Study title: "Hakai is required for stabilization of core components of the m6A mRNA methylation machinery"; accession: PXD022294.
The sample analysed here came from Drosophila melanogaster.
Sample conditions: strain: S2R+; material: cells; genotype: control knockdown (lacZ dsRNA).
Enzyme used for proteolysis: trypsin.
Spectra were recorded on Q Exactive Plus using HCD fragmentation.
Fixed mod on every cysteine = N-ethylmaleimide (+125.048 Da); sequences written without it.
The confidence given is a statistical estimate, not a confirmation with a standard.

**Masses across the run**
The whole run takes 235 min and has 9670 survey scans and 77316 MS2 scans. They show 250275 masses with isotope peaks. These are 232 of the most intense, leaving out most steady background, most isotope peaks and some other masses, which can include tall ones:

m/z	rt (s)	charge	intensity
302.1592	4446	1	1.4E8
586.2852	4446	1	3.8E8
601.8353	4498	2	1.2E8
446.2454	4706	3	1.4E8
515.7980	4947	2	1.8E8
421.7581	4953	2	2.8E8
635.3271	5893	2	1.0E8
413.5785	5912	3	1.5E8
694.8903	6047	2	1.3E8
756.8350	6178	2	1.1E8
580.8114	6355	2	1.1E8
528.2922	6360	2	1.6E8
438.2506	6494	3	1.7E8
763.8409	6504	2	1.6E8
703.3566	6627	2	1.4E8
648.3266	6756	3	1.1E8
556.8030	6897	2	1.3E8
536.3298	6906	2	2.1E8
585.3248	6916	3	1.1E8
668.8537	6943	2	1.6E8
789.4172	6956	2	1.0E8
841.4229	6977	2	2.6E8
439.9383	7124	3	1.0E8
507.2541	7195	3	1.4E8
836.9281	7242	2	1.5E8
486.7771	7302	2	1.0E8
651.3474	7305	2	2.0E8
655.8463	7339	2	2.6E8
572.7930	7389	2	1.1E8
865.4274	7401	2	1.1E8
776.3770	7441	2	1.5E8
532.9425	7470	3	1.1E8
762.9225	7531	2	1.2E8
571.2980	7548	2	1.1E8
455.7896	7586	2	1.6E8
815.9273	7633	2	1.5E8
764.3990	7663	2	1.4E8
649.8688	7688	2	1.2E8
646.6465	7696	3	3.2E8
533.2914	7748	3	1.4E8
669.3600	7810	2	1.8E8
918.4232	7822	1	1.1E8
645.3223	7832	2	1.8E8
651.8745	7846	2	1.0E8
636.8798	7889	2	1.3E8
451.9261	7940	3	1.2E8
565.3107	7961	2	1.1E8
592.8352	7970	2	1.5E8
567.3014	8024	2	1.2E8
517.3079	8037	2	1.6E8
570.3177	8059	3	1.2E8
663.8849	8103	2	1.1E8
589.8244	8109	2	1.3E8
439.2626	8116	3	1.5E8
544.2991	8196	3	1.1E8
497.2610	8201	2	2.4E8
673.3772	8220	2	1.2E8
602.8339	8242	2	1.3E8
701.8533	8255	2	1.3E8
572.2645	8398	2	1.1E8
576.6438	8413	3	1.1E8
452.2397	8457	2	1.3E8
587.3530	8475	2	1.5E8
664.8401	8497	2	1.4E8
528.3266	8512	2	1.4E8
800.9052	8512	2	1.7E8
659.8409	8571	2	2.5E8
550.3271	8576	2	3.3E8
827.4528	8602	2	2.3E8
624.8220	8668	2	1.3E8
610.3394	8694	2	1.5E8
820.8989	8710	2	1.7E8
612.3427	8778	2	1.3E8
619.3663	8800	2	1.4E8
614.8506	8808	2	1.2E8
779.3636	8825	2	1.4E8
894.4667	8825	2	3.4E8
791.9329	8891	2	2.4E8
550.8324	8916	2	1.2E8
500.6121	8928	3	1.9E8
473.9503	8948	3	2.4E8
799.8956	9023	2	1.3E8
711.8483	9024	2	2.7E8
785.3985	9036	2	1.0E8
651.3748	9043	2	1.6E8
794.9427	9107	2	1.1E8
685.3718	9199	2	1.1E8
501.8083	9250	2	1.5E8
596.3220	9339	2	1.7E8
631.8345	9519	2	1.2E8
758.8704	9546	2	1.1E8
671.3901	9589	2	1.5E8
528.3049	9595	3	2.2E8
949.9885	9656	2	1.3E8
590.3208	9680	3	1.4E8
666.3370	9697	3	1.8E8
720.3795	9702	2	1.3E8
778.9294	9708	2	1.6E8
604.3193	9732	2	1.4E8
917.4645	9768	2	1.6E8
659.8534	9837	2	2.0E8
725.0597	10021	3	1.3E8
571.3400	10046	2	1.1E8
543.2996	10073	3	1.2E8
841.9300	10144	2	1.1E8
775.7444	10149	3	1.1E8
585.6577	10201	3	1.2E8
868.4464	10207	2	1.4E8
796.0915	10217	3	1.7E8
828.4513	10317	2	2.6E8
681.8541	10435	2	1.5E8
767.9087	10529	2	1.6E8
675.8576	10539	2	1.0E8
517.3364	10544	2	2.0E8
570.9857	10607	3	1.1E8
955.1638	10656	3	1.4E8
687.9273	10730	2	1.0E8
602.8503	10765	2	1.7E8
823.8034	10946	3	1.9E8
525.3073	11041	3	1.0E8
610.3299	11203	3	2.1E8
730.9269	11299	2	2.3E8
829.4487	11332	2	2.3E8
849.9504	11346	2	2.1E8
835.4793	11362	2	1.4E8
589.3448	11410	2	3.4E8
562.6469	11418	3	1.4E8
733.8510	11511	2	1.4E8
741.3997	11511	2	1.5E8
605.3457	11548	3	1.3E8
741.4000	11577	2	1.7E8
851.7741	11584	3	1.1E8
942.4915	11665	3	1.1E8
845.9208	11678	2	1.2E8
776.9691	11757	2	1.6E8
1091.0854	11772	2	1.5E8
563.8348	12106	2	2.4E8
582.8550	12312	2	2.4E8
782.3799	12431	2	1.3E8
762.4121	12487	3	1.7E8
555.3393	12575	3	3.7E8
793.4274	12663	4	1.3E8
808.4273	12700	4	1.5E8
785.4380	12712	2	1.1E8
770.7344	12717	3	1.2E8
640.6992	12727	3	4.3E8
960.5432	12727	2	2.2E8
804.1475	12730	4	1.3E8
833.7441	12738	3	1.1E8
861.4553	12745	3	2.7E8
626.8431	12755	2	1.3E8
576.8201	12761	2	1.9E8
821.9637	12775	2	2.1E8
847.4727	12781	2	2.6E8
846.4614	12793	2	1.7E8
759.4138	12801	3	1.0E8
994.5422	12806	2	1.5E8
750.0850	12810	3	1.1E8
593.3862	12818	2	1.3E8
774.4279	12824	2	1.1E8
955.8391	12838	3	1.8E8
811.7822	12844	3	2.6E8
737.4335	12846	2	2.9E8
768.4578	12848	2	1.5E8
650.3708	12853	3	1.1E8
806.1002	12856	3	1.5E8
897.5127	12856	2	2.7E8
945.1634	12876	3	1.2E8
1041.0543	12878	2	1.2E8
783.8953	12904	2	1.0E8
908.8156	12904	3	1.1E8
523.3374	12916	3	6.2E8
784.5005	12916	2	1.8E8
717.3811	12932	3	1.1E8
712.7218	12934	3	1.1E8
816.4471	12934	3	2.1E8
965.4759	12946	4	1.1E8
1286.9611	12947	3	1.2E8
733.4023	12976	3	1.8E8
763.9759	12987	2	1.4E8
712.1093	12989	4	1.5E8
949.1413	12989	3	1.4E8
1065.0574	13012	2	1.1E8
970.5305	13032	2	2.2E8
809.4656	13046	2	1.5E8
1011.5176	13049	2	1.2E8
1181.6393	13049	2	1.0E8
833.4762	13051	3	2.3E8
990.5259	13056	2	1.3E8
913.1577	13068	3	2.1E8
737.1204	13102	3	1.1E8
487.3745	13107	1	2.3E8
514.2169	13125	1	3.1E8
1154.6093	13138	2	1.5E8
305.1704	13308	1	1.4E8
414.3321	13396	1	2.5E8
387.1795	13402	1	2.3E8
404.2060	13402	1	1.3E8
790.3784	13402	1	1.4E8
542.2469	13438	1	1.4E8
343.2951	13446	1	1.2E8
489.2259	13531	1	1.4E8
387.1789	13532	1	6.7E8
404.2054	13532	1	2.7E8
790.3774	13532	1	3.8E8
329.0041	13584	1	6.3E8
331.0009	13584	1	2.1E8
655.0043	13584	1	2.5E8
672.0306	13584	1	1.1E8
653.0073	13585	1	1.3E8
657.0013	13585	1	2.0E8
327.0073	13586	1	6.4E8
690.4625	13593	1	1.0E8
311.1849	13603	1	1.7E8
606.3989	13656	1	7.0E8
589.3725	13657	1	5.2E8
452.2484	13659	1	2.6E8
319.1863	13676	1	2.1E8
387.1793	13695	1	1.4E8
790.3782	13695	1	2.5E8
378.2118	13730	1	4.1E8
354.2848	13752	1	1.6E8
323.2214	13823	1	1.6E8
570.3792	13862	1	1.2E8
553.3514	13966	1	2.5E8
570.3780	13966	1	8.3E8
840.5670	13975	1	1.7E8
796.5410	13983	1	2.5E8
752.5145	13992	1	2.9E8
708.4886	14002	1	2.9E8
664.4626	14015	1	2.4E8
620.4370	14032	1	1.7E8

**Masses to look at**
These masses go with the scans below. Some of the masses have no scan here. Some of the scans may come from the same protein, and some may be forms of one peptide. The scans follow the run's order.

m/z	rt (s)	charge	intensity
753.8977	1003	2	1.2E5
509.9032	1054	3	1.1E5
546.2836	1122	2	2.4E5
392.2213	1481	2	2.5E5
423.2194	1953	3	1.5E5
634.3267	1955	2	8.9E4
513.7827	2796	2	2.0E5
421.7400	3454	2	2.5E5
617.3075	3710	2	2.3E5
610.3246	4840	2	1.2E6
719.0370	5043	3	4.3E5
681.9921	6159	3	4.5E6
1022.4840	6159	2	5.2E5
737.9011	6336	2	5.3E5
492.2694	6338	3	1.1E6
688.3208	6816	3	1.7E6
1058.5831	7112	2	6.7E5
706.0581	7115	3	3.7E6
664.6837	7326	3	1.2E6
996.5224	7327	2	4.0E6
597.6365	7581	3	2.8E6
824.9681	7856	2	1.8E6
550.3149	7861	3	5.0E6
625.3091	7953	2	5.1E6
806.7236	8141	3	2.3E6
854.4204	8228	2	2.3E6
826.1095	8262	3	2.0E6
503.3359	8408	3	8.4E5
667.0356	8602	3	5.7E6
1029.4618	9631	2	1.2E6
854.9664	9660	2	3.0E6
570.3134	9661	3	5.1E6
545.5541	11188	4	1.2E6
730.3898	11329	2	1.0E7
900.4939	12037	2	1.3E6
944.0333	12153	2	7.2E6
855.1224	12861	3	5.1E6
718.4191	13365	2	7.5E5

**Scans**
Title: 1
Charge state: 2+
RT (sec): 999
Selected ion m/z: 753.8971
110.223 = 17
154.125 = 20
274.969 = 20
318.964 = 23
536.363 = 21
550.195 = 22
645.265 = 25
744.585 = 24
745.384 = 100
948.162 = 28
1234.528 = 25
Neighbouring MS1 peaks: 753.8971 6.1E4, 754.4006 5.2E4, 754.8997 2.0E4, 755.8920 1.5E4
Peak annotations: -
Candidates: unassigned

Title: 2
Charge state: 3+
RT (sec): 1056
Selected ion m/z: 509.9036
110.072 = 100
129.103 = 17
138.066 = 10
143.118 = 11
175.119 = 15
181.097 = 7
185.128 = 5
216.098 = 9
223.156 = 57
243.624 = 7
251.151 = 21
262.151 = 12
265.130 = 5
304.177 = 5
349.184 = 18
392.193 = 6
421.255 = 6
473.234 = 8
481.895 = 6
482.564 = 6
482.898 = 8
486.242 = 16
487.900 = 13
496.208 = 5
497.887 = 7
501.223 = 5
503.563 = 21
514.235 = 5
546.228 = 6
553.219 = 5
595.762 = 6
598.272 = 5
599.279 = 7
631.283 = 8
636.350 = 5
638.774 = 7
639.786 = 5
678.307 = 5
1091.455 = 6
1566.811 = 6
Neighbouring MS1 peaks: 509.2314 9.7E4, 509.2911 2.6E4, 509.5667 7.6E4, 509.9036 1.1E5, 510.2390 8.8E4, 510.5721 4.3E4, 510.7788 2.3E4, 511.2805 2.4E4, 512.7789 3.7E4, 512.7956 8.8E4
Peak annotations: -
Candidates: no confident match

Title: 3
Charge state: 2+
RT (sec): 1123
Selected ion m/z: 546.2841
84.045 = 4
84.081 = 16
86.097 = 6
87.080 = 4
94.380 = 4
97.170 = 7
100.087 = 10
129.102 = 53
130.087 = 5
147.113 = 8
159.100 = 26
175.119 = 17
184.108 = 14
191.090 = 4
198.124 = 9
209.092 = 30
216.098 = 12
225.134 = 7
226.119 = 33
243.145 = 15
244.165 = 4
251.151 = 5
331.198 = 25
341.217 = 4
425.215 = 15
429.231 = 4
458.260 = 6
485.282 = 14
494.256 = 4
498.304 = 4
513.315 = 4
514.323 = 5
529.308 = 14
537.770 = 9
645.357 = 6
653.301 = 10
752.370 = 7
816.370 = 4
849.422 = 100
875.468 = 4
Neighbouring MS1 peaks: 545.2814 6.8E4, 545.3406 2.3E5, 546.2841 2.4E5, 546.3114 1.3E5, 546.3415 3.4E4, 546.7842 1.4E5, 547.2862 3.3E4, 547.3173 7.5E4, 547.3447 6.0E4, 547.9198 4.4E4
Peak annotations: 147.113 -> y1+, 331.198 -> y3+, 645.357 -> y6+, 216.098 -> b2+, 129.102 -> y1-H2O+, 130.087 -> y1-NH3+, 84.045 -> imm Q-NH3, 84.081 -> imm K-NH3
Candidates: {"TNTQSQVPSK picked at isotope +2": "70%", "something unlisted": "30%"}

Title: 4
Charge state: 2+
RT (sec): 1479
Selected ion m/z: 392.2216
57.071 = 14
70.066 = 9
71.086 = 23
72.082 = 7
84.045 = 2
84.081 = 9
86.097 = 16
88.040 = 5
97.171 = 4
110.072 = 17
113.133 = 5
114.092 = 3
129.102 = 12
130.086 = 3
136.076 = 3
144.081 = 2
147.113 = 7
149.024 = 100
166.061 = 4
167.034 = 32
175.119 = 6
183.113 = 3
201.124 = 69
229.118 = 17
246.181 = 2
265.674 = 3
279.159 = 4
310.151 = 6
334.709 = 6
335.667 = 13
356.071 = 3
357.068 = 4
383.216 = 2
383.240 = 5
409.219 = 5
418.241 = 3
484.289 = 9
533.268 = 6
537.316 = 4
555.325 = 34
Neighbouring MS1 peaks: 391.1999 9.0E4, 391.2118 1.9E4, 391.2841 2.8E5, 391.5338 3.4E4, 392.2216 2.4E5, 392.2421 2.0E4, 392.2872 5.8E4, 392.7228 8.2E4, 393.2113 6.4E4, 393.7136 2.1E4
Peak annotations: 147.113 -> y1+, 246.181 -> y2+, 383.240 -> y3+, 484.289 -> y4+, 555.325 -> y5+, 334.709 -> y6++, 229.118 -> b2+, 129.102 -> y1-H2O+, 130.086 -> y1-NH3+, 537.316 -> y5-H2O+, 88.040 -> a1+, 201.124 -> a2+, 383.216 -> parent-H2O++, 310.151 -> internal-ATH, 409.219 -> internal-ATHV, 72.082 -> imm V, 84.081 -> imm K-NH3, 86.097 -> imm L/I, 110.072 -> imm H
Candidates: {"DLATHVK": "95%"}

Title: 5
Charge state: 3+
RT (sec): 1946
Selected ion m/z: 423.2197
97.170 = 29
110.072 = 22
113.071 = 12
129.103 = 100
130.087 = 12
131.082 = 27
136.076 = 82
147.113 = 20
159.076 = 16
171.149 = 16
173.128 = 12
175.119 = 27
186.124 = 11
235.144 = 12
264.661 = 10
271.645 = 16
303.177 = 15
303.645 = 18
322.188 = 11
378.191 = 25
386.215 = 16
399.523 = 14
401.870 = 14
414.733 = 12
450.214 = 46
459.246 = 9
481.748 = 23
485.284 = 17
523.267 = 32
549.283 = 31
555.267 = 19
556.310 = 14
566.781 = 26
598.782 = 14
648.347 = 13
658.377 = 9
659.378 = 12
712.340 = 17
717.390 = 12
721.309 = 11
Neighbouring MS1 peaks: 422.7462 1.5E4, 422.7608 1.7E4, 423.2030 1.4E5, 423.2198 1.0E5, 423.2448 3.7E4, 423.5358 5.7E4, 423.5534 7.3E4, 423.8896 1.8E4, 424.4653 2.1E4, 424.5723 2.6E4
Peak annotations: 175.119 -> y1+, 303.177 -> y2+, 450.214 -> y3+, 549.283 -> y4+, 712.340 -> y5+, 556.310 -> b5+, 386.215 -> y3-CH4SO+, 485.284 -> y4-CH4SO+, 648.347 -> y5-CH4SO+, 136.076 -> imm Y
Candidates: {"AKQEVYVM(ox)QR": "99%"}

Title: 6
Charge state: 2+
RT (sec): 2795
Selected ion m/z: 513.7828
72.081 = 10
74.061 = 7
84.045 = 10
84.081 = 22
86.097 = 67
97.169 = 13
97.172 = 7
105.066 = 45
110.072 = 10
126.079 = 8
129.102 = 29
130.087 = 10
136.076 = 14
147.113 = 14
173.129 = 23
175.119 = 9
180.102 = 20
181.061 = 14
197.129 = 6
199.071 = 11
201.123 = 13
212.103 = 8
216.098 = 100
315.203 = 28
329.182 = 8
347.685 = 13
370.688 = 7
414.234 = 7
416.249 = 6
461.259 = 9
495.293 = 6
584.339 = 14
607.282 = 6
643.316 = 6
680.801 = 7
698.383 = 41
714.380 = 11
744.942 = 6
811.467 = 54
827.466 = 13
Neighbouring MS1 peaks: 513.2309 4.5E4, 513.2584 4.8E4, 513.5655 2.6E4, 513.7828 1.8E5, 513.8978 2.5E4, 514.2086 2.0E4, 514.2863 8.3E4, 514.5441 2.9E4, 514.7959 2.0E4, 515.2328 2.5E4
Peak annotations: 147.113 -> y1+, 315.203 -> y3+, 416.249 -> y4+, 584.339 -> y6+, 698.383 -> y7+, 811.467 -> y8+, 216.098 -> b2+, 329.182 -> b3+, 129.102 -> y1-H2O+, 130.087 -> y1-NH3+, 201.123 -> y2-NH3+, 495.293 -> y5-H2O+, 461.259 -> y9-H2O++, 199.071 -> b2-NH3+, 74.061 -> imm T, 84.045 -> imm Q-NH3, 84.081 -> imm K-NH3, 86.097 -> imm L/I
Candidates: {"SQINAPTPAK": "99%"}

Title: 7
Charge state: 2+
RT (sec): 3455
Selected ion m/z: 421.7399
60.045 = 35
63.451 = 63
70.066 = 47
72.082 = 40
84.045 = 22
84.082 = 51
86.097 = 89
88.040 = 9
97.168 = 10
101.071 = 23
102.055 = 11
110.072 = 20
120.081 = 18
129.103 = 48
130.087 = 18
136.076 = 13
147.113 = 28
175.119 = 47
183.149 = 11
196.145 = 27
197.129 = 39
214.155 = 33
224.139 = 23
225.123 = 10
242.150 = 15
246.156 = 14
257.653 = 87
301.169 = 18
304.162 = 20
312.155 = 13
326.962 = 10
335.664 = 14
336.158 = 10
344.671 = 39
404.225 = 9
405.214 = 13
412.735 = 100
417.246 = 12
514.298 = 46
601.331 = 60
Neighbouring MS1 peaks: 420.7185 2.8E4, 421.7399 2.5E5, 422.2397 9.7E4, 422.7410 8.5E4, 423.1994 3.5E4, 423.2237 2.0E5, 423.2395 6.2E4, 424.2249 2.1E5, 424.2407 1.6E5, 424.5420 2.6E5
Peak annotations: 175.119 -> y1+, 304.162 -> y2+, 417.246 -> y3+, 514.298 -> y4+, 257.653 -> y4++, 601.331 -> y5+, 301.169 -> y5++, 242.150 -> b2+, 224.139 -> b2-H2O+, 225.123 -> b2-NH3+, 312.155 -> b3-NH3+, 101.071 -> a1+, 214.155 -> a2+, 412.735 -> parent-H2O++, 60.045 -> imm S, 70.066 -> imm P, 84.045 -> imm E-H2O, 86.097 -> imm L/I, 102.055 -> imm E
Candidates: {"QLSPIER": "99%"}

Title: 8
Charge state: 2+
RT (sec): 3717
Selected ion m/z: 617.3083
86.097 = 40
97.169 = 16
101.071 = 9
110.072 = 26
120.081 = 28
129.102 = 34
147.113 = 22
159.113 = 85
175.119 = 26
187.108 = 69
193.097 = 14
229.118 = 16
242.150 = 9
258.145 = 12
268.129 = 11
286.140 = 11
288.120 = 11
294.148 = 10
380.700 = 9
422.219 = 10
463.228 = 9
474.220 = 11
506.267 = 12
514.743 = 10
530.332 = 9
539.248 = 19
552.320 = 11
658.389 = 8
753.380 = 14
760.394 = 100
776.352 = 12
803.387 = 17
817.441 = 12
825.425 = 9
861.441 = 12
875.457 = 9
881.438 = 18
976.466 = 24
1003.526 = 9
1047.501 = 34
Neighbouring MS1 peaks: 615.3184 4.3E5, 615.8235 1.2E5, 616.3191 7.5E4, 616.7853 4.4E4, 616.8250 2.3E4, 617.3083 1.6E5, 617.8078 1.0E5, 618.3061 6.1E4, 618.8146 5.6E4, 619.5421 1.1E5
Peak annotations: 175.119 -> y1+, 463.228 -> y4+, 760.394 -> y7+, 380.700 -> y7++, 861.441 -> y8+, 976.466 -> y9+, 1047.501 -> y10+, 187.108 -> b2+, 258.145 -> b3+, 474.220 -> b5+, 422.219 -> y8-H2O++, 753.380 -> b8-H2O+, 159.113 -> a2+, 286.140 -> internal-VAD, 288.120 -> internal-ADT, 86.097 -> imm L/I
Candidates: {"SVADTPSLNSSR": "99%"}

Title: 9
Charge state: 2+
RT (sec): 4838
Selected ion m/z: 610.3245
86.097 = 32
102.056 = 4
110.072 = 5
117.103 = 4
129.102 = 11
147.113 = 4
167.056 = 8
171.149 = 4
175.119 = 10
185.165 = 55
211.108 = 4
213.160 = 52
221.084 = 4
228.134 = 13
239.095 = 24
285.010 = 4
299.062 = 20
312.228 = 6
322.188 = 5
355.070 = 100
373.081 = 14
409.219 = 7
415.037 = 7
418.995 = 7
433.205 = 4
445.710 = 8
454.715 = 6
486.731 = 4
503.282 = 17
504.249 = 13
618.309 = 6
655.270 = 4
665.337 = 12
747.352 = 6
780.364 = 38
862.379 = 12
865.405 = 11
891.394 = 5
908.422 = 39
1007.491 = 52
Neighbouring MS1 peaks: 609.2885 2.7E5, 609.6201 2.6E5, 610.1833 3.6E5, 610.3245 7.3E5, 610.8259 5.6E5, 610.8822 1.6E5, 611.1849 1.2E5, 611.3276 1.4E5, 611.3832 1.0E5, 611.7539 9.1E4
Peak annotations: 175.119 -> y1+, 322.188 -> y2+, 409.219 -> y3+, 665.337 -> y5+, 780.364 -> y6+, 908.422 -> y7+, 454.715 -> y7++, 1007.491 -> y8+, 504.249 -> y8++, 213.160 -> b2+, 312.228 -> b3+, 891.394 -> y7-NH3+, 445.710 -> y7-H2O++, 185.165 -> a2+, 228.134 -> internal-VQ, 86.097 -> imm L/I
Candidates: {"LVVQDQQSFR": "99%"}
Probably co-isolated: LPHSVTDDVDEDPTGTK (3+, m/z 609.29): 147.113 -> y1+, 503.282 -> y5+, 618.309 -> y6+, 747.352 -> y7+, 862.379 -> y8+, 865.405 -> b8+

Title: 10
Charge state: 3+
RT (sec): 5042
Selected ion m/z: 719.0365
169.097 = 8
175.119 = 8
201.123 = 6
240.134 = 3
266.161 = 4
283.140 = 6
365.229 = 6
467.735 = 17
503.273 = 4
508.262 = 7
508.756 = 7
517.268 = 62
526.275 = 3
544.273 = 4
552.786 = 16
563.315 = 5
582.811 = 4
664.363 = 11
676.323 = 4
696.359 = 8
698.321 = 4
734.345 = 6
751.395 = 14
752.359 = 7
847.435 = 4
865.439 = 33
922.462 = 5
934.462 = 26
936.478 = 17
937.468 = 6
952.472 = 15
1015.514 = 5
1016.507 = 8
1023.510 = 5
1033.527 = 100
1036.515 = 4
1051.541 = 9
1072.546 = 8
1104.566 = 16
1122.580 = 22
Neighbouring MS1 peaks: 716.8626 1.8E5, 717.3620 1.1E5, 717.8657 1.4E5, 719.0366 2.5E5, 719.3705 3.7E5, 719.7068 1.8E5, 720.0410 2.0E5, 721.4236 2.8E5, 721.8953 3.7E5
Peak annotations: 175.119 -> y1+, 563.315 -> y5+, 664.363 -> y6+, 751.395 -> y7+, 936.478 -> y9+, 1033.527 -> y10+, 517.268 -> y10++, 1104.566 -> y11+, 552.786 -> y11++, 201.123 -> b2+, 752.359 -> b7+, 865.439 -> b8+, 952.472 -> b9+, 1051.541 -> b10+, 526.275 -> b10++, 1122.580 -> b11+, 1015.514 -> y10-H2O+, 1016.507 -> y10-NH3+, 508.262 -> y10-H2O++, 508.756 -> y10-NH3++, 544.273 -> y11-NH3++, 734.345 -> b7-H2O+, 847.435 -> b8-H2O+, 934.462 -> b9-H2O+, 467.735 -> b9-H2O++, 169.097 -> internal-AP, 240.134 -> internal-APA, 283.140 -> internal-PAN
Candidates: {"VTPHSTEISVAPANSTSTTVR": "99%"}

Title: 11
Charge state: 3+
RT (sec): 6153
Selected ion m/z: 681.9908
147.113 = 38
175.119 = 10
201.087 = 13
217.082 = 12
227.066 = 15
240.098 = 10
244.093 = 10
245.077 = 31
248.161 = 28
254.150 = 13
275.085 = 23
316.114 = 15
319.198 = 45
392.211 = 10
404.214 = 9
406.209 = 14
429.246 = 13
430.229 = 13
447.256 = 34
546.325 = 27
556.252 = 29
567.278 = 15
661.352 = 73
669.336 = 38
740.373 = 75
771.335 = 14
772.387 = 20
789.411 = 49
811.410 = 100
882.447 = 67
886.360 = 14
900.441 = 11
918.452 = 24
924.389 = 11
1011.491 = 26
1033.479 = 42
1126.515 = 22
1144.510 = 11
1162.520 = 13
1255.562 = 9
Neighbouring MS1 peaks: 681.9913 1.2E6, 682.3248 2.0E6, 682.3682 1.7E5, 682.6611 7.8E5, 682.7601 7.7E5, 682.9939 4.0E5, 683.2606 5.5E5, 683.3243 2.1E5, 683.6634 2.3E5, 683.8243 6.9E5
Peak annotations: 147.113 -> y1+, 248.161 -> y2+, 319.198 -> y3+, 447.256 -> y4+, 546.325 -> y5+, 661.352 -> y6+, 789.411 -> y7+, 918.452 -> y8+, 1033.479 -> y9+, 1162.520 -> y10+, 556.252 -> b5+, 669.336 -> b6+, 740.373 -> b7+, 811.410 -> b8+, 406.209 -> b8++, 882.447 -> b9+, 1011.491 -> b10+, 1126.515 -> b11+, 1255.562 -> b12+, 429.246 -> y4-H2O+, 430.229 -> y4-NH3+, 772.387 -> y7-NH3+, 900.441 -> y8-H2O+, 1144.510 -> y10-H2O+, 201.087 -> internal-AE, 217.082 -> internal-ED-CO, 227.066 -> internal-ED-H2O, 244.093 -> internal-QD, 245.077 -> internal-ED, 316.114 -> internal-AED
Candidates: {"AFEHALAAAEDEQDVQATK": "99%"}

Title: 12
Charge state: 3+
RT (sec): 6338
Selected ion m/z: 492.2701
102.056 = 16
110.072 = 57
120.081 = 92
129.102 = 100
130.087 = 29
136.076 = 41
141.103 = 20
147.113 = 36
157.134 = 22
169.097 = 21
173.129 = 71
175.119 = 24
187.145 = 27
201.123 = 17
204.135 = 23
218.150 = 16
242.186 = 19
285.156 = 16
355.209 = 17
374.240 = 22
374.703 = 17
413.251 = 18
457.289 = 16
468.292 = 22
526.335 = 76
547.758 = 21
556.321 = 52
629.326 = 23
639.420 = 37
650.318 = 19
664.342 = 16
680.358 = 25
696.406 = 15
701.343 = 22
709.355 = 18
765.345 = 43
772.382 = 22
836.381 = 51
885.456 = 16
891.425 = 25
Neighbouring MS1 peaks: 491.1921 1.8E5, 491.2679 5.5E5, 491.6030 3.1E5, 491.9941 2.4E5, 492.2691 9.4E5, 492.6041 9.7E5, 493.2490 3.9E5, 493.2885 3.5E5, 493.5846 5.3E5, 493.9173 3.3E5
Peak annotations: 147.113 -> y1+, 204.135 -> y2+, 374.240 -> y4+, 650.318 -> y6+, 765.345 -> y7+, 836.381 -> y8+, 242.186 -> b2+, 413.251 -> b4+, 526.335 -> b5+, 639.420 -> b6+, 129.102 -> y1-H2O+, 130.087 -> y1-NH3+, 701.343 -> y7-CH4SO+, 772.382 -> y8-CH4SO+, 285.156 -> internal-LNG, 102.056 -> imm E
Candidates: {"KLNGILADEM(ox)GLGK": "99%"}

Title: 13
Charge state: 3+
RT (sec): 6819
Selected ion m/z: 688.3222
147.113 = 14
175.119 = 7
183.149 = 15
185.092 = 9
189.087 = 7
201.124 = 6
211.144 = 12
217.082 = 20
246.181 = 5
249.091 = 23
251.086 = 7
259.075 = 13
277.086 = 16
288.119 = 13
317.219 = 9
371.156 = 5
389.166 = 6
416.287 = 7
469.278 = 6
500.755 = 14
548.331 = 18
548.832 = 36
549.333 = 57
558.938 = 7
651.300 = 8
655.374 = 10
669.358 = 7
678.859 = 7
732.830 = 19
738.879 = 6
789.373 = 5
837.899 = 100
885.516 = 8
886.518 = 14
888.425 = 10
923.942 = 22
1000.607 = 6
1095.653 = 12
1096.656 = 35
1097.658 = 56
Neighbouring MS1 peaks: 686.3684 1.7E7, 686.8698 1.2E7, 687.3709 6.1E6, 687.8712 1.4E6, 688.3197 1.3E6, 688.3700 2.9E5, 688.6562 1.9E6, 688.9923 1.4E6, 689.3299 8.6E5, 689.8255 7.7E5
Peak annotations: 175.119 -> y1+, 500.755 -> y7++, 651.300 -> y10++, 732.830 -> y11++, 789.373 -> y12++, 837.899 -> y13++, 888.425 -> y14++, 923.942 -> y15++, 217.082 -> b2+, 288.119 -> b3+, 389.166 -> b4+, 371.156 -> b4-H2O+, 189.087 -> a2+
Candidates: {"TDATPIYGEDCREAIQR": "99%"}

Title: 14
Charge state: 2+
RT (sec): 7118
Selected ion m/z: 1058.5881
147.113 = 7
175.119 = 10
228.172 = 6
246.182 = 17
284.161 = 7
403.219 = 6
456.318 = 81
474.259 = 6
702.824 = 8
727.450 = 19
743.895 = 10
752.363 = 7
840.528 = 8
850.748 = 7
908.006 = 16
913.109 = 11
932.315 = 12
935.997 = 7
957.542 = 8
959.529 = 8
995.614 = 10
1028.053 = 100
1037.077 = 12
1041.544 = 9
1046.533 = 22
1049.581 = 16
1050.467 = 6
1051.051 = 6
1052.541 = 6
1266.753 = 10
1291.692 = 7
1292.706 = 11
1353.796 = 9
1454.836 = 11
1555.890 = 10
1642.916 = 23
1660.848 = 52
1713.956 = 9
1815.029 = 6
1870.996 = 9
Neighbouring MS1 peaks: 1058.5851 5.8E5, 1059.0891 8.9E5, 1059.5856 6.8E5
Peak annotations: 147.113 -> y1+, 246.182 -> y2+, 456.318 -> y4+, 727.450 -> y6+, 840.528 -> y7+, 1266.753 -> y11+, 1353.796 -> y12+, 1454.836 -> y13+, 1555.890 -> y14+, 1642.916 -> y15+, 1713.956 -> y16+, 1815.029 -> y17+, 908.006 -> y17++, 957.542 -> y18++, 403.219 -> b4+, 474.259 -> b5+, 1660.848 -> b16+, 1870.996 -> b18+, 935.997 -> b18++, 228.172 -> y2-H2O+, 284.161 -> b3-H2O+, 1049.581 -> parent-H2O++
Candidates: {"TTVTASTTSGQQLIRDPIVK": "99%"}

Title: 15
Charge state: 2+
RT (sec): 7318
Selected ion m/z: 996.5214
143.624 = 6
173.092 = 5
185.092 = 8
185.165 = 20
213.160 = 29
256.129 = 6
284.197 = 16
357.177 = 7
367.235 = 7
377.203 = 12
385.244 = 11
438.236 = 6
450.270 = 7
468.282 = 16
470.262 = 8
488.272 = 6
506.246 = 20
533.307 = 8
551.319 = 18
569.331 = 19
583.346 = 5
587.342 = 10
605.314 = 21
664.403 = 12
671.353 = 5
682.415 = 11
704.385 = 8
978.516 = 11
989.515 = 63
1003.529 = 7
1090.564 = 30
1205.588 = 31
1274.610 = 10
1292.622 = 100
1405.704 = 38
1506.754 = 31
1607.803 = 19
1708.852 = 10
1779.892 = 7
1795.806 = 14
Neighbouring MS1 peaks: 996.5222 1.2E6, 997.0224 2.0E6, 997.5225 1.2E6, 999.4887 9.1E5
Peak annotations: 377.203 -> y3+, 506.246 -> y4+, 605.314 -> y5+, 704.385 -> y6+, 989.515 -> y9+, 1090.564 -> y10+, 1205.588 -> y11+, 1292.622 -> y12+, 1405.704 -> y13+, 1506.754 -> y14+, 1607.803 -> y15+, 1708.852 -> y16+, 1779.892 -> y17+, 213.160 -> b2+, 284.197 -> b3+, 385.244 -> b4+, 587.342 -> b6+, 1003.529 -> b10+, 1274.610 -> y12-H2O+, 367.235 -> b4-H2O+, 468.282 -> b5-H2O+, 569.331 -> b6-H2O+, 682.415 -> b7-H2O+, 185.165 -> a2+, 173.092 -> internal-AT, 185.092 -> internal-PS
Candidates: {"IVATTTLSDTPSTVVETEK": "99%"}

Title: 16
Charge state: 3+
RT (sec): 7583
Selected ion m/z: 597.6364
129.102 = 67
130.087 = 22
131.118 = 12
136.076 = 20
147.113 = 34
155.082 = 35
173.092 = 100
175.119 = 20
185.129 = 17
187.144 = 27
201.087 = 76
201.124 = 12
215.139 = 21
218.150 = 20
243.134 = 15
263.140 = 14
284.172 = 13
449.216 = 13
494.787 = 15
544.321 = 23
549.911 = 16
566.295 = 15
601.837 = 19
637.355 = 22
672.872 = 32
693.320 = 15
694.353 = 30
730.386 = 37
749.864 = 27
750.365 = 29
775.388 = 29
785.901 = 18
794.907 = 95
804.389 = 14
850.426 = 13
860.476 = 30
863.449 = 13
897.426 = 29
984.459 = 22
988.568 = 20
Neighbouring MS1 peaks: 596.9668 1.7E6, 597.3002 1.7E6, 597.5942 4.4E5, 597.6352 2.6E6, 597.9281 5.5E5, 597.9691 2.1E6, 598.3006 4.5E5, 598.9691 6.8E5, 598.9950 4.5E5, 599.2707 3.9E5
Peak annotations: 147.113 -> y1+, 218.150 -> y2+, 860.476 -> y8+, 988.568 -> y9+, 494.787 -> y9++, 544.321 -> y10++, 601.837 -> y11++, 637.355 -> y12++, 672.872 -> y13++, 730.386 -> y14++, 794.907 -> y15++, 201.087 -> b2+, 129.102 -> y1-H2O+, 130.087 -> y1-NH3+, 201.124 -> y2-NH3+, 785.901 -> y15-H2O++, 850.426 -> y16-H2O++, 173.092 -> a2+, 185.129 -> internal-AL
Candidates: {"AEEDAADVKEEVTALAK picked at isotope +2": "99%"}

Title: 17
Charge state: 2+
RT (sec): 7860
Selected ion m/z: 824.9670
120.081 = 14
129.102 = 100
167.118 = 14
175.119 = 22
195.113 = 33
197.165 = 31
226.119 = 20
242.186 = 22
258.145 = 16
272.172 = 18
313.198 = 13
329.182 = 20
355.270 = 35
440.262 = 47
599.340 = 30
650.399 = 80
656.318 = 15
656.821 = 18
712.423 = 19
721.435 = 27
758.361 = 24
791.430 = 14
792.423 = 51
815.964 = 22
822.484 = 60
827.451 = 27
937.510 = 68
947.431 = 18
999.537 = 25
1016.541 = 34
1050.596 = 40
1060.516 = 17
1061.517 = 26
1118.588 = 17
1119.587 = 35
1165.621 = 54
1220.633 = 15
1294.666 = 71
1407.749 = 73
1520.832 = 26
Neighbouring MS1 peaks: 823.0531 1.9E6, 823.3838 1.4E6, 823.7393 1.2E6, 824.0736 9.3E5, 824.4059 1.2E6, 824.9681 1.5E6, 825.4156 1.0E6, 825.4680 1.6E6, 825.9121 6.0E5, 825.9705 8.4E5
Peak annotations: 175.119 -> y1+, 272.172 -> y2+, 440.262 -> y4+, 650.399 -> y6+, 721.435 -> y7+, 822.484 -> y8+, 937.510 -> y9+, 1050.596 -> y10+, 1165.621 -> y11+, 1294.666 -> y12+, 1407.749 -> y13+, 1520.832 -> y14+, 242.186 -> b2+, 355.270 -> b3+, 599.340 -> b5+, 712.423 -> b6+, 827.451 -> b7+, 999.537 -> b9+, 815.964 -> parent-H2O++
Candidates: {"KLIEDIDTAPLPAPR": "99%"}
Probably co-isolated: VGRPSNM(ox)PQAQQVIDEVQEEAK (3+, m/z 823.74): 313.198 -> b3+, 758.361 -> b7+, 947.431 -> y8+, 1060.516 -> y9+

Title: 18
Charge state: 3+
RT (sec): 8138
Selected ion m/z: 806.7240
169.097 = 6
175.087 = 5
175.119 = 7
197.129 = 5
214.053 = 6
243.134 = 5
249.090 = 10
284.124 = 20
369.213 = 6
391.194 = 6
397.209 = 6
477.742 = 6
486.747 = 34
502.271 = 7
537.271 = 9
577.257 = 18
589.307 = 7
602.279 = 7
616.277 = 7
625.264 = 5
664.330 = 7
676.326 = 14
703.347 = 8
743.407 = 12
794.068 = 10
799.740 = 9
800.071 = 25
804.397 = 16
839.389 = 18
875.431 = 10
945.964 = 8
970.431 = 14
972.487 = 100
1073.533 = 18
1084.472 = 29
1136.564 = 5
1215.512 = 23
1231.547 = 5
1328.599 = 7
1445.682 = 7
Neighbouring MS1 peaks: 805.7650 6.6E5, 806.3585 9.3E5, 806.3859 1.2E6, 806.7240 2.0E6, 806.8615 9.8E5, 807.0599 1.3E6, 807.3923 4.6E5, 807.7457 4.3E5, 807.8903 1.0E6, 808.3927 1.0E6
Peak annotations: 175.119 -> y1+, 502.271 -> y6+, 589.307 -> y7+, 703.347 -> y8+, 804.397 -> y9+, 875.431 -> y10+, 972.487 -> y11+, 486.747 -> y11++, 1073.533 -> y12+, 537.271 -> y12++, 249.090 -> b2+, 1231.547 -> b10+, 616.277 -> b10++, 1445.682 -> b12+, 477.742 -> y11-H2O++, 169.097 -> internal-PA
Candidates: {"TM(ox)QDGKPFFYLTPATNSGAAGAR picked at isotope +1": "90%"}

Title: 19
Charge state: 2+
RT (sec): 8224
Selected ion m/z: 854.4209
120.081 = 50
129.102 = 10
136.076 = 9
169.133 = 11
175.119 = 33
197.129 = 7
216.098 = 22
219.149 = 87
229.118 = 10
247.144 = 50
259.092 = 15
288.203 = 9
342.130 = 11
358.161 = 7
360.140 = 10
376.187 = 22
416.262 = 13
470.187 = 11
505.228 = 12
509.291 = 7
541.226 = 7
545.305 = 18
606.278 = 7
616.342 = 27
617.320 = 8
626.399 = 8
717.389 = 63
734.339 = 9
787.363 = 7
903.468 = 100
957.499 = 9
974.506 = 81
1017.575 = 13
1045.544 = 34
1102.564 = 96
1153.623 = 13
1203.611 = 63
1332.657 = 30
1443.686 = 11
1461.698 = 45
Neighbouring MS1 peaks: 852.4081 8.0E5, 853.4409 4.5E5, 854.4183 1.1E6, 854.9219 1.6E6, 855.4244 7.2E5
Peak annotations: 175.119 -> y1+, 288.203 -> y2+, 416.262 -> y3+, 545.305 -> y4+, 616.342 -> y5+, 717.389 -> y6+, 903.468 -> y7+, 974.506 -> y8+, 1045.544 -> y9+, 1102.564 -> y10+, 1203.611 -> y11+, 1332.657 -> y12+, 1461.698 -> y13+, 247.144 -> b2+, 376.187 -> b3+, 505.228 -> b4+, 606.278 -> b5+, 734.339 -> b7+, 1443.686 -> y13-H2O+, 787.363 -> b8-H2O+, 219.149 -> a2+, 229.118 -> internal-VE, 259.092 -> internal-EE, 342.130 -> internal-EET-H2O, 358.161 -> internal-VEE, 360.140 -> internal-EET, 120.081 -> imm F
Candidates: {"FVEETGAAWTAEQLR": "99%"}

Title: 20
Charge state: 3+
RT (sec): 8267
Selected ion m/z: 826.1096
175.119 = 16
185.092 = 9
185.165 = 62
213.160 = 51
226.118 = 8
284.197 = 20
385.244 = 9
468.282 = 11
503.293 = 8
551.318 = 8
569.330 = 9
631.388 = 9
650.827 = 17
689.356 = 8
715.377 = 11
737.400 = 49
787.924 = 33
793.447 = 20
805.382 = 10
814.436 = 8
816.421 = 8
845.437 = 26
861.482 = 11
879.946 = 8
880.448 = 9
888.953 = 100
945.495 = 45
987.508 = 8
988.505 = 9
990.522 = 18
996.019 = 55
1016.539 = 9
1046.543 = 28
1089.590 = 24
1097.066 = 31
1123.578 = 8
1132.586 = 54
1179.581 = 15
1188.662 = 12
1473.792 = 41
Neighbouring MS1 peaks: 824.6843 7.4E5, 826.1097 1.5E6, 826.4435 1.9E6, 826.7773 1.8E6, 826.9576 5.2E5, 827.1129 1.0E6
Compared with scan 15, the neutral mass is about 484.28 Da heavier. The peaks in common include that scan's b2+, b3+ and b4+. Shifted by that mass: that scan's y3+ to 861.482 (y7+ here), y4+ to 990.522 (y8+ here), y5+ to 1089.590 (y9+ here), y6+ to 1188.662 (y10+ here), y9+ to 1473.792 (y13+ here).
Peak annotations: 175.119 -> y1+, 503.293 -> y4+, 631.388 -> y5+, 861.482 -> y7+, 990.522 -> y8+, 1089.590 -> y9+, 1188.662 -> y10+, 1473.792 -> y13+, 737.400 -> y13++, 787.924 -> y14++, 845.437 -> y15++, 888.953 -> y16++, 945.495 -> y17++, 996.019 -> y18++, 1046.543 -> y19++, 1097.066 -> y20++, 1132.586 -> y21++, 213.160 -> b2+, 284.197 -> b3+, 385.244 -> b4+, 879.946 -> y16-H2O++, 880.448 -> y16-NH3++, 1123.578 -> y21-H2O++, 468.282 -> b5-H2O+, 569.330 -> b6-H2O+, 185.165 -> a2+, 185.092 -> internal-PS
Candidates: {"IVATTTLSDTPSTVVETEKQSLR": "99%"}

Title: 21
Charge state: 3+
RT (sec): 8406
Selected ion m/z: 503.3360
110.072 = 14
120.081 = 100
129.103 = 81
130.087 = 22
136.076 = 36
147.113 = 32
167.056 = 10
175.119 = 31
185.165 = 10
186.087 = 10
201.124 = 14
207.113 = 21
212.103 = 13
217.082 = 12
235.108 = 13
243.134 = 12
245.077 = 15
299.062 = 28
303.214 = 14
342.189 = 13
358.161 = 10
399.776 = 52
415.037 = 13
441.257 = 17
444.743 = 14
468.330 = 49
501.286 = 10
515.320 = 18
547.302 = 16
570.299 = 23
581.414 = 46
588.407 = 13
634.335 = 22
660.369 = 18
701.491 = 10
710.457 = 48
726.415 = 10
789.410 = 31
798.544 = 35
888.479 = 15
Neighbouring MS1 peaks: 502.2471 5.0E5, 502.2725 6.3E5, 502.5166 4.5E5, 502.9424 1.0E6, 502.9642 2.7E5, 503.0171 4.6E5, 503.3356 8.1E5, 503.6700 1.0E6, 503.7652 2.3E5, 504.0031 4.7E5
Peak annotations: 147.113 -> y1+, 588.407 -> y5+, 701.491 -> y6+, 798.544 -> y7+, 399.776 -> y7++, 468.330 -> b4+, 581.414 -> b5+, 710.457 -> b6+, 129.103 -> y1-H2O+, 130.087 -> y1-NH3+
Candidates: {"RLVVLEPLKVTIK": "99%"}

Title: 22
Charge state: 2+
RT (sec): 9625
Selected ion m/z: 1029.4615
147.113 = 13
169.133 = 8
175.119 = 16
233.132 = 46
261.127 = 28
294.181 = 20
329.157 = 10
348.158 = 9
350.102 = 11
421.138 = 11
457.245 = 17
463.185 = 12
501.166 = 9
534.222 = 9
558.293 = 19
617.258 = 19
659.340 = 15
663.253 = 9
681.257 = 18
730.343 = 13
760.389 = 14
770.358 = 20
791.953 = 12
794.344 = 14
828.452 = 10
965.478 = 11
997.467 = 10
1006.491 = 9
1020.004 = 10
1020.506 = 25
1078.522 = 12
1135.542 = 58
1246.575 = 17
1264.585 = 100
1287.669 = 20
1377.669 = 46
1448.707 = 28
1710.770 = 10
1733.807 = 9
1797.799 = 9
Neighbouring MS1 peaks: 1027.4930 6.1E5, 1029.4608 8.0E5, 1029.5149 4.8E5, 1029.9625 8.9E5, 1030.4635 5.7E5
Peak annotations: 147.113 -> y1+, 294.181 -> y2+, 457.245 -> y3+, 558.293 -> y4+, 659.340 -> y5+, 760.389 -> y6+, 1078.522 -> y9+, 1135.542 -> y10+, 1264.585 -> y11+, 1377.669 -> y12+, 1448.707 -> y13+, 1710.770 -> y15+, 1797.799 -> y16+, 261.127 -> b2+, 348.158 -> b3+, 463.185 -> b4+, 681.257 -> b6+, 794.344 -> b7+, 1246.575 -> y11-H2O+, 1733.807 -> y16-CH4SO+, 617.258 -> b6-CH4SO+, 663.253 -> b6-H2O+, 730.343 -> b7-CH4SO+, 233.132 -> a2+, 997.467 -> parent-CH4SO++, 350.102 -> internal-SDM(ox), 421.138 -> internal-SDM(ox)A
Candidates: {"M(ox)LSDM(ox)AIEGGNFTTTYFK": "99%"}

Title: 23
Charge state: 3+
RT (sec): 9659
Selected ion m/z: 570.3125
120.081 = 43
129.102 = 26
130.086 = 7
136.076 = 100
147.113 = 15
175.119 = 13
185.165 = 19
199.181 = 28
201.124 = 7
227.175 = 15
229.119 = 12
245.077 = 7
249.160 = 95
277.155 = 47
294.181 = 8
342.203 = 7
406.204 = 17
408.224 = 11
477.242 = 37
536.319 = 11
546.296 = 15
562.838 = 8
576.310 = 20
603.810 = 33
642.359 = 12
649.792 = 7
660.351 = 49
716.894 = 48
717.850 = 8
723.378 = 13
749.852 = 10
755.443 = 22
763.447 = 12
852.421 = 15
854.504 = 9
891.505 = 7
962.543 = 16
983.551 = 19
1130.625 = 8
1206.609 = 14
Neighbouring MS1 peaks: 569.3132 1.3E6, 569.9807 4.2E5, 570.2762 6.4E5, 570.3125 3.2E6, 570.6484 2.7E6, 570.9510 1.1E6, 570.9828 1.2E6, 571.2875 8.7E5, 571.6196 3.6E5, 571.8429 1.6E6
Peak annotations: 147.113 -> y1+, 294.181 -> y2+, 408.224 -> y3+, 536.319 -> y4+, 763.447 -> y6+, 891.505 -> y7+, 962.543 -> y8+, 546.296 -> y9++, 1206.609 -> y10+, 603.810 -> y10++, 660.351 -> y11++, 716.894 -> y12++, 277.155 -> b2+, 129.102 -> y1-H2O+, 130.086 -> y1-NH3+, 642.359 -> b11-H2O++, 249.160 -> a2+, 199.181 -> internal-LI-CO, 201.124 -> internal-LD-CO, 227.175 -> internal-LI, 229.119 -> internal-LD, 245.077 -> internal-DE, 342.203 -> internal-ILD, 120.081 -> imm F, 136.076 -> imm Y
Candidates: {"YLILDEAQNIKNFK": "99%"}

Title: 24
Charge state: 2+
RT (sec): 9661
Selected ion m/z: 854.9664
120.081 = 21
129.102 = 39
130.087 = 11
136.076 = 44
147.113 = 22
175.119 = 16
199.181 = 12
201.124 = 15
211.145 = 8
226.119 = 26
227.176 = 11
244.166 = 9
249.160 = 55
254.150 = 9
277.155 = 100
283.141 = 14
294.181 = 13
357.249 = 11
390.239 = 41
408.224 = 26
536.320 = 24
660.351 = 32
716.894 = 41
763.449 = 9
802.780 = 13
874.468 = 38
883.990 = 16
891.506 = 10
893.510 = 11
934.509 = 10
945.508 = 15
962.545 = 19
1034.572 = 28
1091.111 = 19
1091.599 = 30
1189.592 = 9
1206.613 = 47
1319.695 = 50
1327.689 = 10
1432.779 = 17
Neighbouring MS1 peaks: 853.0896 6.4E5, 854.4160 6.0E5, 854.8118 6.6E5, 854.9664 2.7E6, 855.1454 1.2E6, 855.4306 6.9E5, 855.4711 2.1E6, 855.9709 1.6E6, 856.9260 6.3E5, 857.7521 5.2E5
Same neutral mass as scan 23, at another charge and at about the same time. Shared peaks include that scan's y3+, y4+, y6+, y7+, y8+, y10+, y11++ and y12++.
Peak annotations: 147.113 -> y1+, 294.181 -> y2+, 408.224 -> y3+, 536.320 -> y4+, 763.449 -> y6+, 891.506 -> y7+, 962.545 -> y8+, 1206.613 -> y10+, 1319.695 -> y11+, 660.351 -> y11++, 1432.779 -> y12+, 716.894 -> y12++, 277.155 -> b2+, 390.239 -> b3+, 129.102 -> y1-H2O+, 130.087 -> y1-NH3+, 945.508 -> y8-NH3+, 1189.592 -> y10-NH3+, 249.160 -> a2+, 199.181 -> internal-LI-CO, 227.176 -> internal-LI, 120.081 -> imm F, 136.076 -> imm Y
Candidates: {"YLILDEAQNIKNFK": "99%"}

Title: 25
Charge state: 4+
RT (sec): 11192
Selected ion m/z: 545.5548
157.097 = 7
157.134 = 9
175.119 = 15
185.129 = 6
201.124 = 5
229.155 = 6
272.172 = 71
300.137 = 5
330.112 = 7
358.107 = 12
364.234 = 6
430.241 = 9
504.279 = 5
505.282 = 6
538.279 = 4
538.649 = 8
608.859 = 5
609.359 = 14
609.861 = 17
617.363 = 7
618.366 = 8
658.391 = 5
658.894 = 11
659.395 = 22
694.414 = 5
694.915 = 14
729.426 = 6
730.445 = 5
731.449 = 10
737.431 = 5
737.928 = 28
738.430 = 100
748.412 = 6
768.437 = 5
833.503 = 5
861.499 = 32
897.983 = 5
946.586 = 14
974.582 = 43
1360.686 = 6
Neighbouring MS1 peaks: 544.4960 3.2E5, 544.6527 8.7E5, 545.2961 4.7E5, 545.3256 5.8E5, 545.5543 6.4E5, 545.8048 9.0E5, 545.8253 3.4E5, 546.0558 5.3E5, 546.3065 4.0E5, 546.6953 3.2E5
Peak annotations: -
Candidates: unidentified

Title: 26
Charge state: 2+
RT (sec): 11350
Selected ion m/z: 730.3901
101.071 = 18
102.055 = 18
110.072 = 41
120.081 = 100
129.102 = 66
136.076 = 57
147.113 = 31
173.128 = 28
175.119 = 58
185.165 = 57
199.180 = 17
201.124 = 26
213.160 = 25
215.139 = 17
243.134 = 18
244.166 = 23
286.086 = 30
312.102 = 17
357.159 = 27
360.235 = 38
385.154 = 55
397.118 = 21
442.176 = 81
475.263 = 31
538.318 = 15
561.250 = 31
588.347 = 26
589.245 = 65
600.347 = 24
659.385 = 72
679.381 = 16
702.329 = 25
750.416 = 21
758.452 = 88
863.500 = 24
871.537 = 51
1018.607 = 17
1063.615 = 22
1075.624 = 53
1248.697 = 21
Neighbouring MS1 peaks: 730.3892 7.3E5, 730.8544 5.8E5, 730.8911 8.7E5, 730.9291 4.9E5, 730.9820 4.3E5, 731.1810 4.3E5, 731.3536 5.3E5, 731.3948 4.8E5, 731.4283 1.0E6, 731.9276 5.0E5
Peak annotations: 175.119 -> y1+, 758.452 -> y7+, 871.537 -> y8+, 589.245 -> b5+, 702.329 -> b6+, 561.250 -> a5+, 102.055 -> imm E
Candidates: {"TDDEKLLINVSGR": "50%", "something unlisted": "50%"}
Probably co-isolated: LVGQSIIAYLQQK (2+, m/z 730.93): 147.113 -> y1+, 213.160 -> b2+, 679.381 -> y5+, 750.416 -> y6+, 863.500 -> y7+, 1063.615 -> y9+, 1248.697 -> y11+

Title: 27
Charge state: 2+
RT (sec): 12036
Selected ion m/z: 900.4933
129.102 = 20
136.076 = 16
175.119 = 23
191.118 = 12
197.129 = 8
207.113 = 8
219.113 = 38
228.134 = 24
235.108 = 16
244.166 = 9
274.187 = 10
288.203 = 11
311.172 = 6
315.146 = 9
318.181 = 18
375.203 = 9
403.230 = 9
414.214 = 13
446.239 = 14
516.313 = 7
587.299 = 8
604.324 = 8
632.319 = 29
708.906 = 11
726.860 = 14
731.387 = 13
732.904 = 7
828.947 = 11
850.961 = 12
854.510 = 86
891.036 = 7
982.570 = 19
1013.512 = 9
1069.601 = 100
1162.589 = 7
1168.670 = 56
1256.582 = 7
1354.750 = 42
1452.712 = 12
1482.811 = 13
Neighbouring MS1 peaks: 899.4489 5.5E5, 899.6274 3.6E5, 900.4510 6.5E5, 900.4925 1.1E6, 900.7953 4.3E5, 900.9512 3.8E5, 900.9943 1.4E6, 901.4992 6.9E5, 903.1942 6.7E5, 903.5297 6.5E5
Peak annotations: 175.119 -> y1+, 274.187 -> y2+, 403.230 -> y3+, 516.313 -> y4+, 854.510 -> y7+, 982.570 -> y8+, 1069.601 -> y9+, 1168.670 -> y10+, 1354.750 -> y11+, 1482.811 -> y12+, 219.113 -> b2+, 318.181 -> b3+, 446.239 -> b4+, 632.319 -> b5+, 731.387 -> b6+, 732.904 -> y12-H2O++, 191.118 -> a2+, 604.324 -> a5+, 228.134 -> internal-VQ, 315.146 -> internal-QW, 375.203 -> internal-FVQ, 414.214 -> internal-VQW
Candidates: {"AFVQWVSQPIQLEVR": "99%"}

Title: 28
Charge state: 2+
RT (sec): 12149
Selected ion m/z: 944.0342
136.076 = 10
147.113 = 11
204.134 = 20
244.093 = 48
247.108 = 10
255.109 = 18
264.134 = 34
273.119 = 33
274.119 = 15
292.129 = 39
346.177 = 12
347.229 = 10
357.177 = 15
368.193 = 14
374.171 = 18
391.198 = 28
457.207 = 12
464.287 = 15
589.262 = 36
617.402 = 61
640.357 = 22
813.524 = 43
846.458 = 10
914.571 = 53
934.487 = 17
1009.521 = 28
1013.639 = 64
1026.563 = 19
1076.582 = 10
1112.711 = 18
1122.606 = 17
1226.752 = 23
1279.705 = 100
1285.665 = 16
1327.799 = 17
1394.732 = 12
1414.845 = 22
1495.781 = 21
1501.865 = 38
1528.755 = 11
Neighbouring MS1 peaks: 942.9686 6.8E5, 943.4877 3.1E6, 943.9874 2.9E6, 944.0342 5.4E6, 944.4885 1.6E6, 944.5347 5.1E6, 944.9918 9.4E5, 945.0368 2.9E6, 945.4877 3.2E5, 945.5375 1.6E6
Peak annotations: 147.113 -> y1+, 617.402 -> y5+, 813.524 -> y7+, 914.571 -> y8+, 1013.639 -> y9+, 1112.711 -> y10+, 1226.752 -> y11+, 1327.799 -> y12+, 1501.865 -> y14+, 273.119 -> b3+, 255.109 -> b3-H2O+, 368.193 -> b4-H2O+
Candidates: {"GNTLSSTNVVTPVPFLLK": "99%"}

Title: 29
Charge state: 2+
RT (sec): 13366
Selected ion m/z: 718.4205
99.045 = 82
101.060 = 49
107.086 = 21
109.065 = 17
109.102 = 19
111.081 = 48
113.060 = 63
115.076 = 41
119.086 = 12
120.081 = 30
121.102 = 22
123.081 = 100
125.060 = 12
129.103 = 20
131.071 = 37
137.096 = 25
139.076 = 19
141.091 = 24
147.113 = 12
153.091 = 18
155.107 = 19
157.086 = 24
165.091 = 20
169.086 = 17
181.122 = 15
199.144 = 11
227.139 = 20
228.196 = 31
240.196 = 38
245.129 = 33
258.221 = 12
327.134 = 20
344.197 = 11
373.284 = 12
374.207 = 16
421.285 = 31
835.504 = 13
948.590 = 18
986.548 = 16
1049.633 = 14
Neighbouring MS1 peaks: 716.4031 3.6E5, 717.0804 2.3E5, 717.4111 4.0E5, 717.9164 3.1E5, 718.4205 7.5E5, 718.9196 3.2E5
Peak annotations: -
Candidates: unknown

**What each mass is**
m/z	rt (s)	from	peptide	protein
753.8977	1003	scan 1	unassigned	-
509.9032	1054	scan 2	unassigned	-
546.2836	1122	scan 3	TNTQSQVPSK picked at isotope +2 (uncertain)	dom, if the peptide is right
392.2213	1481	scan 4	DLATHVK	dom
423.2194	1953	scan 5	AKQEVYVM(ox)QR	dom
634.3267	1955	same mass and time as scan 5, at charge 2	AKQEVYVM(ox)QR	dom
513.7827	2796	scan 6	SQINAPTPAK	dom
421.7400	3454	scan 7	QLSPIER	dom
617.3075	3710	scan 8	SVADTPSLNSSR	dom
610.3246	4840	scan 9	LVVQDQQSFR	dom
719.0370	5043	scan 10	VTPHSTEISVAPANSTSTTVR	dom
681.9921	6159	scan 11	AFEHALAAAEDEQDVQATK	dom
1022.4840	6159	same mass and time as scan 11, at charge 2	AFEHALAAAEDEQDVQATK	dom
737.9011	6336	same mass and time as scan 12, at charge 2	KLNGILADEM(ox)GLGK	dom
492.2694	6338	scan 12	KLNGILADEM(ox)GLGK	dom
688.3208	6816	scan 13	TDATPIYGEDCREAIQR	dom
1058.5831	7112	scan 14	TTVTASTTSGQQLIRDPIVK	dom
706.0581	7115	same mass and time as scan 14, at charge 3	TTVTASTTSGQQLIRDPIVK	dom
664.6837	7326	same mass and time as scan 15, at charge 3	IVATTTLSDTPSTVVETEK	dom
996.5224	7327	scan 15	IVATTTLSDTPSTVVETEK	dom
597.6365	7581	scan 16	AEEDAADVKEEVTALAK picked at isotope +2	dom
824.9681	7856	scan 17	KLIEDIDTAPLPAPR	dom
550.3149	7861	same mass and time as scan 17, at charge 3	KLIEDIDTAPLPAPR	dom
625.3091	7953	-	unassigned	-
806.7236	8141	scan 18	TM(ox)QDGKPFFYLTPATNSGAAGAR picked at isotope +1	dom
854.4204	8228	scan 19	FVEETGAAWTAEQLR	dom
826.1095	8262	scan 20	IVATTTLSDTPSTVVETEKQSLR	dom
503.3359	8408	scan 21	RLVVLEPLKVTIK	GlnRS
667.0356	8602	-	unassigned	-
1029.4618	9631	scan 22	M(ox)LSDM(ox)AIEGGNFTTTYFK	dom
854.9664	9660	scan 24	YLILDEAQNIKNFK	dom
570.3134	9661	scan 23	YLILDEAQNIKNFK	dom
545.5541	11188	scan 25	unassigned	-
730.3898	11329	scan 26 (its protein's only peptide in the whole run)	TDDEKLLINVSGR (only a guess)	Shal, if the peptide is right (rests on one peptide)
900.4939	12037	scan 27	AFVQWVSQPIQLEVR	GlnRS
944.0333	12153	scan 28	GNTLSSTNVVTPVPFLLK	dom
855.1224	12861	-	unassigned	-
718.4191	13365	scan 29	unassigned	-

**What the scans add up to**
- Scans 4, 5, 6, 7, 8, 9, 10, 11, 12, 13, 14, 15, 16, 17, 18, 19, 20, 22, 23, 24 and 28: 20 peptides of Helicase domino (dom, Q9NDJ2). These scans cover residues 25-45, 483-492, 637-648, 676-692, 894-911, 932-945, 1023-1032, 1038-1051, 1269-1283, 1389-1398, 1402-1424, 1442-1468, 1521-1537, 1800-1817, 1846-1887, 1934-1940 and 1945-1959 of its 3198 residues. Scan 3 may belong here too.
- Scans 21 and 27: 2 peptides of Probable glutamine--tRNA ligase (GlnRS, Q9Y105). These scans cover residues 571-583 and 680-694 of its 778 residues.